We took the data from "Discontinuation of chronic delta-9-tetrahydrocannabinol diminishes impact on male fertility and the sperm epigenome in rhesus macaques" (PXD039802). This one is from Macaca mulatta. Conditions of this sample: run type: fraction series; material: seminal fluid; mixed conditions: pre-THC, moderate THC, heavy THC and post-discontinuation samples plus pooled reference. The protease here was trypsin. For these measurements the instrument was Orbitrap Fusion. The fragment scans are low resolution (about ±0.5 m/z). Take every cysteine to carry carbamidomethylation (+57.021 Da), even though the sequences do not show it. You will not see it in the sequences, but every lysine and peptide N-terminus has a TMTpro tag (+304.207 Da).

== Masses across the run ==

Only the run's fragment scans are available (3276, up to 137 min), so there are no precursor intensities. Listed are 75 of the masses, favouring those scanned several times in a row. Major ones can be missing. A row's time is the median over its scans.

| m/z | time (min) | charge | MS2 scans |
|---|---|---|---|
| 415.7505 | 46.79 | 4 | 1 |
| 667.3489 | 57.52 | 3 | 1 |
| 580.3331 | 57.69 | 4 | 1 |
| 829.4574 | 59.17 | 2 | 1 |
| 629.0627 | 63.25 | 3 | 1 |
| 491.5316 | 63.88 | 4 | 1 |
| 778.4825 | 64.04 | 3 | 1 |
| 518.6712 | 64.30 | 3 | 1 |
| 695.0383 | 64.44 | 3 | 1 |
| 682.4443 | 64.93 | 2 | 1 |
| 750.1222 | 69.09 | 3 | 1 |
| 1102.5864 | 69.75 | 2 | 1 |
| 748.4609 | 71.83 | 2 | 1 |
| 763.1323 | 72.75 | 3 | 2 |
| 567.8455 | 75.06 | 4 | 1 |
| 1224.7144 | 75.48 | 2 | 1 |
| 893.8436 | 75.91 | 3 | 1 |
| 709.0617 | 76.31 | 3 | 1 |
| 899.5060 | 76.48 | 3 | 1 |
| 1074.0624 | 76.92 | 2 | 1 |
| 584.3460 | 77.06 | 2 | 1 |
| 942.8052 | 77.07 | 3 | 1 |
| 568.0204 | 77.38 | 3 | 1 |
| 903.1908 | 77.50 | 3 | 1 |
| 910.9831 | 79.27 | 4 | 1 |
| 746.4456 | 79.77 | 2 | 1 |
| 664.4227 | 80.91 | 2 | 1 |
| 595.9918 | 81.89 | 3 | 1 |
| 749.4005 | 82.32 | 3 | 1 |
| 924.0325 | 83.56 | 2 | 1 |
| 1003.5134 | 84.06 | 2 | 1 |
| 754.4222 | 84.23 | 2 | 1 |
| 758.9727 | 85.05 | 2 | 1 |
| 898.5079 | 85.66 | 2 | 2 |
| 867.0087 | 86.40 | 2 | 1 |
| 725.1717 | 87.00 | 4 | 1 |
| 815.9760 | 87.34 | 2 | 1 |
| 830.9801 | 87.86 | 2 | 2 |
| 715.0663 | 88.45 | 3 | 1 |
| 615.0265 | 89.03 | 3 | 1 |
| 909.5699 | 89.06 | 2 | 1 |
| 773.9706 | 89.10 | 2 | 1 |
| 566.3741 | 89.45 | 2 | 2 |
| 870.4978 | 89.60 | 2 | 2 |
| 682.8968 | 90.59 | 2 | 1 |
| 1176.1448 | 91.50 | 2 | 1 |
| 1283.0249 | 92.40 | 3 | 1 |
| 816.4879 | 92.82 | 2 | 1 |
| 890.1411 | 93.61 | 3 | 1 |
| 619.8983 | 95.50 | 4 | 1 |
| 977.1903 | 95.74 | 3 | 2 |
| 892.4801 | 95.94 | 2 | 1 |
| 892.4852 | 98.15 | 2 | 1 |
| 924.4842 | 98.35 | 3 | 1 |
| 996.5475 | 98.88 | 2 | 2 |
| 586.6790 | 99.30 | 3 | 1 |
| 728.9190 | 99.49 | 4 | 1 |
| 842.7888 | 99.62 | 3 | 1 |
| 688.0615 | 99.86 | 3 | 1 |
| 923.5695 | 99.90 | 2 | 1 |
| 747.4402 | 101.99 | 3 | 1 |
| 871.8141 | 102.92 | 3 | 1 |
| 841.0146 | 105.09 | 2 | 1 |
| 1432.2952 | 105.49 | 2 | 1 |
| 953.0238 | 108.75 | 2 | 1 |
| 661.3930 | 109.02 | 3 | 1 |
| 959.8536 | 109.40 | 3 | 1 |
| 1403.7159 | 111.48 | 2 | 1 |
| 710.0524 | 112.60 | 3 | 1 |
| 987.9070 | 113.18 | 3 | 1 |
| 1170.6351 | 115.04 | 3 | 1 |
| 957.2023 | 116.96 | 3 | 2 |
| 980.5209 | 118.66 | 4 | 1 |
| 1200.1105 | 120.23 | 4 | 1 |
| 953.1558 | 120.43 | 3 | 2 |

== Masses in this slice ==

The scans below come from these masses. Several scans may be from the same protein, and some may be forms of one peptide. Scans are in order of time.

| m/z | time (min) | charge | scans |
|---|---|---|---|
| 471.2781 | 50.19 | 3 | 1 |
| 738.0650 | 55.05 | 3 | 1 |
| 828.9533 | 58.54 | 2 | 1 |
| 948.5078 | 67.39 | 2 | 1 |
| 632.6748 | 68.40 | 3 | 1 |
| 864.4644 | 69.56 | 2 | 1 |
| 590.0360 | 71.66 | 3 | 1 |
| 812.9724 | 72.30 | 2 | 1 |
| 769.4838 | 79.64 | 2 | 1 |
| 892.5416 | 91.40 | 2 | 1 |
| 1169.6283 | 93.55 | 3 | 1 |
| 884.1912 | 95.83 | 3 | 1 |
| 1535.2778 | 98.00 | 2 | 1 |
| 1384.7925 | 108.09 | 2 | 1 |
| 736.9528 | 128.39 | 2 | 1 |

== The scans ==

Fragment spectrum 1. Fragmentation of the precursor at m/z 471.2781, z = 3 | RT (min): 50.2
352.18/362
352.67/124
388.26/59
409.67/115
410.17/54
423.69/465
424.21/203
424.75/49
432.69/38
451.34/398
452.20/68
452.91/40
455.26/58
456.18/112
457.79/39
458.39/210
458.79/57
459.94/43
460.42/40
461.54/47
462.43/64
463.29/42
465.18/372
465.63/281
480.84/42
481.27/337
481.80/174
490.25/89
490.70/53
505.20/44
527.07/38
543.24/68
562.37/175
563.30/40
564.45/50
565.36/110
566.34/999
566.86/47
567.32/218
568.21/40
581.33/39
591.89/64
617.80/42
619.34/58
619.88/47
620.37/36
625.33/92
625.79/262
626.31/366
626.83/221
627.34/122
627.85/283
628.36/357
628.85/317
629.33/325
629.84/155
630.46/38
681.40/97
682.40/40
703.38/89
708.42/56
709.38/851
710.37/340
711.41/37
First choice: LSGFHDK
How sure: 0.95
Source protein: acid phosphatase (ACP3, F7FVP6)
Peak assignments: b5++ (423.69); y1+ (451.34); y1+ isotope (452.20); p-H2O+++ (465.63); b6++ (481.27); b3+ (562.37); b3+ isotope (563.30); y2+ (566.34); y3+ (703.38); b4+ (709.38); b4+ isotope (710.37)

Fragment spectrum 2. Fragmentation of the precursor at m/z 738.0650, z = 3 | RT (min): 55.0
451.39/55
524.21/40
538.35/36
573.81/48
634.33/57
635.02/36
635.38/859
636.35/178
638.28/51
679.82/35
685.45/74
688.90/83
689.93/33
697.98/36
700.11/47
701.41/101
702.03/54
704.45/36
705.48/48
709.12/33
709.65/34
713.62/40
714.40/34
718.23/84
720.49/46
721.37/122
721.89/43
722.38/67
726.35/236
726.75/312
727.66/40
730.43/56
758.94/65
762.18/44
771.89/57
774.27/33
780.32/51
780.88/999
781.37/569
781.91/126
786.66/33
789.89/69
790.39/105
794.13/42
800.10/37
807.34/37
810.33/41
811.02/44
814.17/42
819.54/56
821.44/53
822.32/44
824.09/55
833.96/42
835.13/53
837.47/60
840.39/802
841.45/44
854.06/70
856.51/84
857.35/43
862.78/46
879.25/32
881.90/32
First choice: no reliable match

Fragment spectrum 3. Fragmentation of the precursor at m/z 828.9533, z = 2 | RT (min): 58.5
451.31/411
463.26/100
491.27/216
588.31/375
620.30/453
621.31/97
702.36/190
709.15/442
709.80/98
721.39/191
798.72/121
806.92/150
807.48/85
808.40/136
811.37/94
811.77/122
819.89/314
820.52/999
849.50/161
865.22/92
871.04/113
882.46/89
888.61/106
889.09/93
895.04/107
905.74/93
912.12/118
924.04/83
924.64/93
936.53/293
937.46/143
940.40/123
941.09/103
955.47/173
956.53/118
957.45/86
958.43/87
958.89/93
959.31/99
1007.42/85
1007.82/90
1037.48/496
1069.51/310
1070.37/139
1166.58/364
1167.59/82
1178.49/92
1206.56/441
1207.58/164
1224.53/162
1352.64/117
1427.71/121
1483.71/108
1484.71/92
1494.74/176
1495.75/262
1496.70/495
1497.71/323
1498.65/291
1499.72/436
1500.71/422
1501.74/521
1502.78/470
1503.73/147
First choice: WETSFNHK
How sure: 0.99
Source protein: Serpin family A member 5 (SERPINA5, A0A5F8AF89)
Peak assignments: y1+ (451.31); a1+ (463.26); b1+ (491.27); y2+ (588.31); b2+ (620.30); b2+ isotope (621.31); y3+ (702.36); b3+ (721.39); b4+ (808.40); p-H2O++ (819.89); y4+ (849.50); y5+ (936.53); b5+ (955.47); b5+ isotope (956.53); y6+ (1037.48); b6+ (1069.51); b6+ isotope (1070.37); y7+ (1166.58); y7+ isotope (1167.59); b7+ (1206.56); b7+ isotope (1207.58)

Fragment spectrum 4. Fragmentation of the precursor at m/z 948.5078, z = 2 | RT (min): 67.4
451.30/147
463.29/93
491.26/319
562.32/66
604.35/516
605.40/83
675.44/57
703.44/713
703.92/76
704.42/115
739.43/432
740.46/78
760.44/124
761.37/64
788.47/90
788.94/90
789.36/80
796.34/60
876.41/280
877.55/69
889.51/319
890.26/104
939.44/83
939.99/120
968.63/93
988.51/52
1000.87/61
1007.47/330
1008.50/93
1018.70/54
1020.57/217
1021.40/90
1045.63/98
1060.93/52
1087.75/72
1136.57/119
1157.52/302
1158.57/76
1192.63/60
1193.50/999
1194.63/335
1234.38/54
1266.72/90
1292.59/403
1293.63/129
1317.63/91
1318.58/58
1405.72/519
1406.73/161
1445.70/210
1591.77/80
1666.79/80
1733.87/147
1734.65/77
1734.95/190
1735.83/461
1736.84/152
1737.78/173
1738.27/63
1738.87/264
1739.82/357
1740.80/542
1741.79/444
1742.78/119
First choice: WLVGEMHCQK
How sure: 0.99
Source protein: Complement component C7 (C7, A0A1D5Q0A8)
Peak assignments: y1+ (451.30); a1+ (463.29); b1+ (491.26); y2-NH3+ (562.32); b2+ (604.35); b2+ isotope (605.40); a3+ (675.44); b3+ (703.44); y3+ (739.43); y3+ isotope (740.46); b4+ (760.44); b4+ isotope (761.37); y4+ (876.41); y4+ isotope (877.55); b5+ (889.51); p-H2O++ (939.44); y5+ (1007.47); y5+ isotope (1008.50); b6+ (1020.57); b6+ isotope (1021.40); y6+ (1136.57); b7+ (1157.52); b7+ isotope (1158.57); y7+ (1193.50); y7+ isotope (1194.63); y8+ (1292.59); y8+ isotope (1293.63); b8+ (1317.63); b8+ isotope (1318.58); y9+ (1405.72); y9+ isotope (1406.73); b9+ (1445.70)

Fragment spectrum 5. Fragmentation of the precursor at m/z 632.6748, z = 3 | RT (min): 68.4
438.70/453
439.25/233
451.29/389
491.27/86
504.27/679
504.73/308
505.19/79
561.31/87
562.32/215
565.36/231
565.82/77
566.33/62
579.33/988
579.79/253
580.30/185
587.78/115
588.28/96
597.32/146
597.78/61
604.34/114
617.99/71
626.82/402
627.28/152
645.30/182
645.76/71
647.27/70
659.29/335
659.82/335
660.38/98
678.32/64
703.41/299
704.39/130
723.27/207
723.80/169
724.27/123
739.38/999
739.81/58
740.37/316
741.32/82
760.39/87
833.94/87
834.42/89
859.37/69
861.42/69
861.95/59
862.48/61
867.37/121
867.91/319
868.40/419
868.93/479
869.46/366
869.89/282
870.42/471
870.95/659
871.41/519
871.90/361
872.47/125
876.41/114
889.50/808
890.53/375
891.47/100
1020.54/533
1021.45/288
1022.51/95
Same neutral mass as scan 4, in a different charge state. Recurring here: that scan's b1+, b2+, b4+, b5+, b6+, y1+, y3+ and y4+.
First choice: WLVGEMHCQK
How sure: 0.99
Source protein: Complement component C7 (C7, A0A1D5Q0A8)
Peak assignments: y4++ (438.70); y1+ (451.29); b1+ (491.27); y5++ (504.27); y2-H2O+ (561.31); y2-NH3+ (562.32); y2+ (579.33); b7++ (579.79); y7++ (597.32); b2+ (604.34); p-H2O+++ (626.82); y8++ (647.27); b8++ (659.82); b3+ or y9++ (703.41); b9++ (723.27); y3+ (739.38); b4+ (760.39); y4-NH3+ (859.37); y4+ (876.41); b5+ (889.50); b5+ isotope (890.53); b6+ (1020.54); b6+ isotope (1021.45)

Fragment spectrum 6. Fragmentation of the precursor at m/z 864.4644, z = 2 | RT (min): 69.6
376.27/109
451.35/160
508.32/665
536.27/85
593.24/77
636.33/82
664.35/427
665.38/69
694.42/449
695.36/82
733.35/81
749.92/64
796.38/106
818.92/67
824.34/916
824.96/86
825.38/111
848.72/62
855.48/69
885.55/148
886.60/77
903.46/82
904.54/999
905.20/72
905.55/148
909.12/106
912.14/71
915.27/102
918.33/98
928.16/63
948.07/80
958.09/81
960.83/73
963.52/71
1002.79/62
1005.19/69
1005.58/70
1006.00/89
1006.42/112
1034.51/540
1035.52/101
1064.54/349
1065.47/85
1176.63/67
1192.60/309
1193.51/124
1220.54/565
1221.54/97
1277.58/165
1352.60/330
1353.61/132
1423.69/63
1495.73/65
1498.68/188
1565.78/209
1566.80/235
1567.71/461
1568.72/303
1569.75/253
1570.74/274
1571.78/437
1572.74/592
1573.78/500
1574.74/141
First choice: ACGACPLWGK
How sure: 0.99
Source protein: Complement component C7 (C7, A0A1D5Q0A8)
Peak assignments: b1+ (376.27); y1+ (451.35); y2+ (508.32); b2+ (536.27); b3+ (593.24); a4+ (636.33); b4+ (664.35); b4+ isotope (665.38); y3+ (694.42); y3+ isotope (695.36); a5+ (796.38); b5+ (824.34); p-H2O++ (855.48); b6-H2O+ (903.46); y5+ (904.54); b7+ (1034.51); b7+ isotope (1035.52); y6+ (1064.54); y6+ isotope (1065.47); y8+ (1192.60); y8+ isotope (1193.51); b8+ (1220.54); b8+ isotope (1221.54); b9+ (1277.58); y9+ (1352.60); y9+ isotope (1353.61)

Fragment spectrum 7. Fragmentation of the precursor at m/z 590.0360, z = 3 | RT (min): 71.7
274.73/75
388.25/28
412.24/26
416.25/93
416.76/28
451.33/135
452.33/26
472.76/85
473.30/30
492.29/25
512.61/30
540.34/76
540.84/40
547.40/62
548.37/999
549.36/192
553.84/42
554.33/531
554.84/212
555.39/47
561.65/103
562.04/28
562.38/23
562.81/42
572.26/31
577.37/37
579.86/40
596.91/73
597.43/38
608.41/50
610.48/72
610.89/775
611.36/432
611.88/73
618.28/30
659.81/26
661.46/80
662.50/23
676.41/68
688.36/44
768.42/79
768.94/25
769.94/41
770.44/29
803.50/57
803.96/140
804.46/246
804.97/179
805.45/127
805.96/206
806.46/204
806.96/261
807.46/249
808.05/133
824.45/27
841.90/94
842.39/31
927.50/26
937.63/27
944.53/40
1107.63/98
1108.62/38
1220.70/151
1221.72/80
First choice: RQLELYLPK
How sure: 0.99
Source protein: Serpin family A member 5 (SERPINA5, A0A5F8AF89)
Peak assignments: y2++ (274.73); b4++ (416.25); y1+ (451.33); y1+ isotope (452.33); b5++ (472.76); y2+ (548.37); y2+ isotope (549.36); b6++ (554.33); b7++ (610.89); y3+ (661.46); y3+ isotope (662.50); y4-NH3+ (807.46); y4+ (824.45); y5+ (937.63); b5+ (944.53); b6+ (1107.63); b6+ isotope (1108.62); b7+ (1220.70); b7+ isotope (1221.72)

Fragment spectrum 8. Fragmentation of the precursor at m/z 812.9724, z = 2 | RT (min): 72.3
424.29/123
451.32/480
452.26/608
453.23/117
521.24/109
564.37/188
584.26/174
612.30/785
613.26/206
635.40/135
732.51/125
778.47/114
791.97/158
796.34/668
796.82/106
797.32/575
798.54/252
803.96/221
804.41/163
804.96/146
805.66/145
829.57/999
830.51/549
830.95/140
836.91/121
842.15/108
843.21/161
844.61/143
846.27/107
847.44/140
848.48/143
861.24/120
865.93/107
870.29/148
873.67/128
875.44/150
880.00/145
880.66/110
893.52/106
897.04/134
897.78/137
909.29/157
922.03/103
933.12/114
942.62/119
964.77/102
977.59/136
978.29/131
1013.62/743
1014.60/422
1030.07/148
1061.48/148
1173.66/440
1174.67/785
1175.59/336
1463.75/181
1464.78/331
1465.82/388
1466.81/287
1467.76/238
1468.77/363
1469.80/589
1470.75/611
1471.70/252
First choice: FCPSPPALK
How sure: 0.99
Source protein: Complement component C7 (C7, A0A1D5Q0A8)
Peak assignments: a1+ (424.29); y1+ (451.32); b1+ (452.26); b1+ isotope (453.23); y2+ (564.37); a2+ (584.26); b2+ (612.30); b2+ isotope (613.26); y3+ (635.40); y4+ (732.51); b4-H2O+ (778.47); b4+ (796.34); p-H2O++ (803.96); y5+ (829.57); y5+ isotope (830.51); b5-H2O+ (875.44); b5+ (893.52); y7+ (1013.62); y7+ isotope (1014.60); b7+ (1061.48); y8+ (1173.66); b8+ (1174.67); b8+ isotope (1175.59)

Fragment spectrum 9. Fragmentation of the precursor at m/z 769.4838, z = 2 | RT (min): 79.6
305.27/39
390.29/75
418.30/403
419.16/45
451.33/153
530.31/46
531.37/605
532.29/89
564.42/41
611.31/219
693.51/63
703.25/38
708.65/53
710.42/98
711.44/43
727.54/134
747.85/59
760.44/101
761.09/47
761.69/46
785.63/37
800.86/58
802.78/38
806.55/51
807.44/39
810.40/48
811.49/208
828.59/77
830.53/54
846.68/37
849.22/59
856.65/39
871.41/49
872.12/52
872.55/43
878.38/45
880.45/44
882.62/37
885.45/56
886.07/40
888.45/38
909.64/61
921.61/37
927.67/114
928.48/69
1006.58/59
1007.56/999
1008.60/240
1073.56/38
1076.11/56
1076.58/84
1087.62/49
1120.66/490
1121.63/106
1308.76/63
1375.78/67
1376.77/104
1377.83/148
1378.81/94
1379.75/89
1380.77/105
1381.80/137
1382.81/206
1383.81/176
First choice: ILPVTVCK
How sure: 0.99
Source protein: Complement component C7 (C7, A0A1D5Q0A8)
Peak assignments: a1+ (390.29); b1+ (418.30); b1+ isotope (419.16); y1+ (451.33); b2+ (531.37); b2+ isotope (532.29); y2+ (611.31); y3+ (710.42); y3+ isotope (711.44); b4+ (727.54); p-H2O++ (760.44); y4+ (811.49); b5+ (828.59); b6-H2O+ (909.64); b6+ (927.67); b6+ isotope (928.48); y6+ (1007.56); y6+ isotope (1008.60); b7+ (1087.62); y7+ (1120.66); y7+ isotope (1121.63)

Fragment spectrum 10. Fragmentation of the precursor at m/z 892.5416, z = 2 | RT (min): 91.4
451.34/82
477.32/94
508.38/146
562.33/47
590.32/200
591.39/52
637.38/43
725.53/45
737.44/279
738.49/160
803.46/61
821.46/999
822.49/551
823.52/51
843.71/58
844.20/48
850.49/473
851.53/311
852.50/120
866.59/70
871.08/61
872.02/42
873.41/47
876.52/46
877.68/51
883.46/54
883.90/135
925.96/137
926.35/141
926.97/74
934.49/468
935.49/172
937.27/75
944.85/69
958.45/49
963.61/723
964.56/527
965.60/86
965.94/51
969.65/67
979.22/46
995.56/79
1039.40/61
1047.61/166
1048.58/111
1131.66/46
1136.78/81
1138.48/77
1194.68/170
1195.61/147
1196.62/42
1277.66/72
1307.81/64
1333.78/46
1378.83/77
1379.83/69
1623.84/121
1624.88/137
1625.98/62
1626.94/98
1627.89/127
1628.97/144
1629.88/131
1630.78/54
First choice: TALFILPSEGK
How sure: 0.99
Source protein: Serpin family A member 5 (SERPINA5, A0A5F8AF89)
Peak assignments: y1+ (451.34); b2+ (477.32); y2+ (508.38); a3+ (562.33); b3+ (590.32); b3+ isotope (591.39); y3+ (637.38); b4+ (737.44); b4+ isotope (738.49); y5-H2O+ (803.46); y5+ (821.46); y5+ isotope (822.49); b5+ (850.49); b5+ isotope (851.53); y6+ (934.49); y6+ isotope (935.49); b6+ (963.61); b6+ isotope (964.56); y7+ (1047.61); y7+ isotope (1048.58); y8+ (1194.68); y8+ isotope (1195.61); y9+ (1307.81); b10+ (1333.78); y10+ (1378.83); y10+ isotope (1379.83)

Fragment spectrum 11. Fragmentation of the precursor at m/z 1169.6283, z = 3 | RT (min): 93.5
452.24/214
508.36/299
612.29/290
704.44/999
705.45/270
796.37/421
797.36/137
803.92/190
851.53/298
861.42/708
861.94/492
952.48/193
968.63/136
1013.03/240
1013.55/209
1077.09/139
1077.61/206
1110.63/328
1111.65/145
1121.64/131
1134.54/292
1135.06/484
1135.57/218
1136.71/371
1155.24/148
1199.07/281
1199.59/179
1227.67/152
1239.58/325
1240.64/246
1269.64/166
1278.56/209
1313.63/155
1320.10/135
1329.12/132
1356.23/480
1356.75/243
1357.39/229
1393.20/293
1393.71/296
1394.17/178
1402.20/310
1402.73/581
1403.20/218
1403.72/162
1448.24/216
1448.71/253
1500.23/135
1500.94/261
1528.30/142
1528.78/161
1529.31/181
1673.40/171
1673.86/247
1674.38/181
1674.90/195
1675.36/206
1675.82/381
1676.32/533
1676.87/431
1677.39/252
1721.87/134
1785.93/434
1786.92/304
Relative to scan 8, the neutral mass is about 1881.93 Da heavier. Recurring here: that scan's b1+, b2+ and b4+.
First choice: FCPSPPALKDGFVQDEGTTFPVGK
How sure: 0.99
Source protein: Complement component C7 (C7, A0A1D5Q0A8)
Peak assignments: b1+ (452.24); y2+ (508.36); b2+ (612.29); y4+ (704.44); y4+ isotope (705.45); b4+ (796.37); b4+ isotope (797.36); b9++ (803.92); y5+ (851.53); b10++ (861.42); y6+ (952.48); b13++ (1013.03); b14++ (1077.09); y8+ (1110.63); y8+ isotope (1111.65); b15++ (1135.06); b16++ (1199.07); b17++ (1227.67); y9+ (1239.58); y9+ isotope (1240.64); b18-NH3++ or b18-H2O++ (1269.64); b18++ (1278.56); b19++ (1329.12); y20++ (1356.23); b20-H2O++ (1393.20); b20++ (1402.20); y22++ (1448.71); b22++ (1500.23); y23++ (1528.30); b10+ (1721.87); y14+ (1785.93); y14+ isotope (1786.92)

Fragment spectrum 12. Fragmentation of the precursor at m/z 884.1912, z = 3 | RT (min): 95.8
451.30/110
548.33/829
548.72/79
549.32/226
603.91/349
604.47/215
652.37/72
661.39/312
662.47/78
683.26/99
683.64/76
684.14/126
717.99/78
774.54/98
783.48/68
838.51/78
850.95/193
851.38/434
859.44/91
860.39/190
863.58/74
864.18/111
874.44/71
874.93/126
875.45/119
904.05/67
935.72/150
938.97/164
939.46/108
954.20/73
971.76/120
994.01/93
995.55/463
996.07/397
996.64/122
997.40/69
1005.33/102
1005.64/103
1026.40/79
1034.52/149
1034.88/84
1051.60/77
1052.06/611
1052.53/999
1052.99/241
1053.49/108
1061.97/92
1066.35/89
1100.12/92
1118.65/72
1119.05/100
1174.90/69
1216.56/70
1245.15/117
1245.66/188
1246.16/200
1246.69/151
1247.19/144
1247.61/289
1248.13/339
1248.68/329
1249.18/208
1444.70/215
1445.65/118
First choice: FSIEGSYQLDKILPK
How sure: 0.99
Source protein: Serpin family A member 5 (SERPINA5, A0A5F8AF89)
Peak assignments: y1+ (451.30); y2+ (548.33); y5++ (603.91); b3+ (652.37); y3+ (661.39); y3+ isotope (662.47); y7++ (717.99); y4+ (774.54); b5+ (838.51); y9++ (863.58); y11++ (935.72); b11++ (938.97); b12++ (995.55); b13++ (1052.53); y14++ (1100.12); b8+ (1216.56); b10+ (1444.70); b10+ isotope (1445.65)

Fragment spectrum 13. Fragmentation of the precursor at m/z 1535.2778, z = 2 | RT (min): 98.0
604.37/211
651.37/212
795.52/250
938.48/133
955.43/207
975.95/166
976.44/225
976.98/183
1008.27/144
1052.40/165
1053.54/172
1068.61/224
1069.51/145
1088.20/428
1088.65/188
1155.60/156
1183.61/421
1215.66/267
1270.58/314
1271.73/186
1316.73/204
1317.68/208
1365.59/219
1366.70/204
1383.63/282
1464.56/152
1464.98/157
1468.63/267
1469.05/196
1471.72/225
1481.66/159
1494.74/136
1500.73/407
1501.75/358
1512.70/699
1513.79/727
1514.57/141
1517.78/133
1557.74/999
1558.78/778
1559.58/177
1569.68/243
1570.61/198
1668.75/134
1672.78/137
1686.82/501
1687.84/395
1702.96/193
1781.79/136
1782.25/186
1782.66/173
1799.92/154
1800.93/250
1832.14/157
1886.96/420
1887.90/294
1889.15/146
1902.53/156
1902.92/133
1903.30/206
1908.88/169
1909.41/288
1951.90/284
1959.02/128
First choice: VTVSCSGGMSLEGPSTFLCGSSLK
How sure: 0.99
Source protein: Complement component C7 (C7, A0A1D5Q0A8)
Peak assignments: b3+ (604.37); y3+ (651.37); y5+ (795.52); b6+ (938.48); y6+ (955.43); b8+ (1052.40); y7+ (1068.61); y7+ isotope (1069.51); a9+ (1155.60); b9+ (1183.61); y8+ (1215.66); b10+ (1270.58); b10+ isotope (1271.73); y9+ (1316.73); y9+ isotope (1317.68); b11-H2O+ (1365.59); b11-H2O+ isotope (1366.70); b11+ (1383.63); b12-H2O+ (1494.74); y11+ (1500.73); y11+ isotope (1501.75); b12+ (1512.70); b12+ isotope (1513.79); y12+ (1557.74); y12+ isotope (1558.78); b13+ (1569.68); b13+ isotope (1570.61); y13+ (1686.82); y13+ isotope (1687.84); y14+ (1799.92); y15+ (1886.96); y15+ isotope (1887.90)

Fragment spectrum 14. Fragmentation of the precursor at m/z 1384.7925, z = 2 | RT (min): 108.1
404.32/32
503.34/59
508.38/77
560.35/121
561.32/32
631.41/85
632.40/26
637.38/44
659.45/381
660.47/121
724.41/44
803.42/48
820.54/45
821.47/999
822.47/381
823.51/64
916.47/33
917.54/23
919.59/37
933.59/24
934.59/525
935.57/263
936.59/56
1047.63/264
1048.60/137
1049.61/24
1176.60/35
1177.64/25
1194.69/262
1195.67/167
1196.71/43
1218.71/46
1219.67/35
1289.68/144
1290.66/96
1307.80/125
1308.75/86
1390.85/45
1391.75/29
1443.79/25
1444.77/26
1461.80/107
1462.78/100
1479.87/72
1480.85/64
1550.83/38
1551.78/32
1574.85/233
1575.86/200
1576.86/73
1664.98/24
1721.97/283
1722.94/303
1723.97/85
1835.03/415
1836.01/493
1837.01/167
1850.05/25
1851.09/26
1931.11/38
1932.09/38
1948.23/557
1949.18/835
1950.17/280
Against scan 10, this peptide measures about 984.50 Da heavier. Recurring here: that scan's y2+, y3+, y5+, y6+, y8+ and y9+. Moved by the same mass: that scan's b2+ to 1461.80 (b12+ here), b3+ to 1574.85 (b13+ here), b5+ to 1835.03 (b15+ here), b6+ to 1948.23 (b16+ here).
First choice: VVGVPYQGNATALFILPSEGK
How sure: 0.99
Source protein: Serpin family A member 5 (SERPINA5, A0A5F8AF89)
Peak assignments: b1+ (404.32); b2+ (503.34); y2+ (508.38); b3+ (560.35); b3+ isotope (561.32); a4+ (631.41); y3+ (637.38); b4+ (659.45); b4+ isotope (660.47); y4+ (724.41); y5-H2O+ (803.42); y5+ (821.47); y5+ isotope (822.47); b6+ (919.59); y6+ (934.59); y6+ isotope (935.57); b7+ or y7+ (1047.63); y8-H2O+ (1176.60); y8+ (1194.69); y8+ isotope (1195.67); b9+ (1218.71); b9+ isotope (1219.67); b10+ (1289.68); b10+ isotope (1290.66); y9+ (1307.80); y9+ isotope (1308.75); b11+ (1390.85); b11+ isotope (1391.75); b12-H2O+ (1443.79); b12-NH3+ (1444.77); b12+ (1461.80); b12+ isotope (1462.78); y11+ (1479.87); y11+ isotope (1480.85); y12+ (1550.83); y12+ isotope (1551.78); b13+ (1574.85); b13+ isotope (1575.86); y13+ (1664.98); y14+ or b14+ (1721.97); b15+ (1835.03); b15+ isotope (1836.01); y15+ (1850.05); y15+ isotope (1851.09); b16-NH3+ (1931.11); b16-NH3+ isotope (1932.09); b16+ (1948.23)

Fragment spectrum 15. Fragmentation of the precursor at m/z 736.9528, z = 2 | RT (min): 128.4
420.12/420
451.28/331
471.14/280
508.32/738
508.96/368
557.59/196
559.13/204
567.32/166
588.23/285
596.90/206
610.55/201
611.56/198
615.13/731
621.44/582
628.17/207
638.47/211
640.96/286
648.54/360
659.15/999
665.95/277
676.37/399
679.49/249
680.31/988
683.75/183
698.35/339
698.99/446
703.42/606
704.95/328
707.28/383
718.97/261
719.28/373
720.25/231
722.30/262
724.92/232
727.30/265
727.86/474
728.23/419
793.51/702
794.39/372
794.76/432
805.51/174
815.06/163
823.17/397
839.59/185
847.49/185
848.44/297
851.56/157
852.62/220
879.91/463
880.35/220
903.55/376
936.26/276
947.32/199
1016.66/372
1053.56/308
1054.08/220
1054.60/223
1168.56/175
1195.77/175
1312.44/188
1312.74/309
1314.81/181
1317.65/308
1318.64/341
First choice: DFIATLGK
How sure: 0.99
Source protein: acid phosphatase (ACP3, F7FVP6)
Peak assignments: b1+ (420.12); y1+ (451.28); y2+ (508.32); b2+ (567.32); y3+ (621.44); b3+ (680.31); y4+ (722.30); p-H2O++ (727.86); y5+ (793.51); y5+ isotope (794.39); y7+ (1053.56)

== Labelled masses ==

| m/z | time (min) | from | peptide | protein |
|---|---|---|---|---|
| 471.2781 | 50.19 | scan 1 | LSGFHDK | ACP3 |
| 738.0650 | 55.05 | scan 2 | unlabelled | - |
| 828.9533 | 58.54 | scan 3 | WETSFNHK | SERPINA5 |
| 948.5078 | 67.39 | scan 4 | WLVGEMHCQK | Complement component C7 (A0A1D5Q0A8) |
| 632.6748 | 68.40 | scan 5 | WLVGEMHCQK | Complement component C7 (A0A1D5Q0A8) |
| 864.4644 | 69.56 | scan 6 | ACGACPLWGK | Complement component C7 (A0A1D5Q0A8) |
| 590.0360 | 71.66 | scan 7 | RQLELYLPK | SERPINA5 |
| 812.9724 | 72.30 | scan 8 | FCPSPPALK | Complement component C7 (A0A1D5Q0A8) |
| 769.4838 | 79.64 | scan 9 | ILPVTVCK | Complement component C7 (A0A1D5Q0A8) |
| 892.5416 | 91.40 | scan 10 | TALFILPSEGK | SERPINA5 |
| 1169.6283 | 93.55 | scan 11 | FCPSPPALKDGFVQDEGTTFPVGK | Complement component C7 (A0A1D5Q0A8) |
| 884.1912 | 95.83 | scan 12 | FSIEGSYQLDKILPK | SERPINA5 |
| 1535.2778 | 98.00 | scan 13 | VTVSCSGGMSLEGPSTFLCGSSLK | Complement component C7 (A0A1D5Q0A8) |
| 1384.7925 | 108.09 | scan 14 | VVGVPYQGNATALFILPSEGK | SERPINA5 |
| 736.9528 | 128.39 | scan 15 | DFIATLGK | ACP3 |

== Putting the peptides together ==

- Scans 1 and 15: 2 peptides of acid phosphatase (ACP3, F7FVP6). These scans cover residues 186-200 of its 418 residues.
- Scans 3, 7, 10, 12 and 14: 5 peptides of Serpin family A member 5 (SERPINA5, A0A5F8AF89). These scans cover residues 312-319, 357-377 and 400-423 of its 1039 residues.
- Scans 4, 5, 6, 8, 9, 11 and 13: 6 peptides of Complement component C7 (C7, A0A1D5Q0A8). These scans cover residues 582-605, 631-640, 667-690, 749-756 and 784-793 of its 855 residues.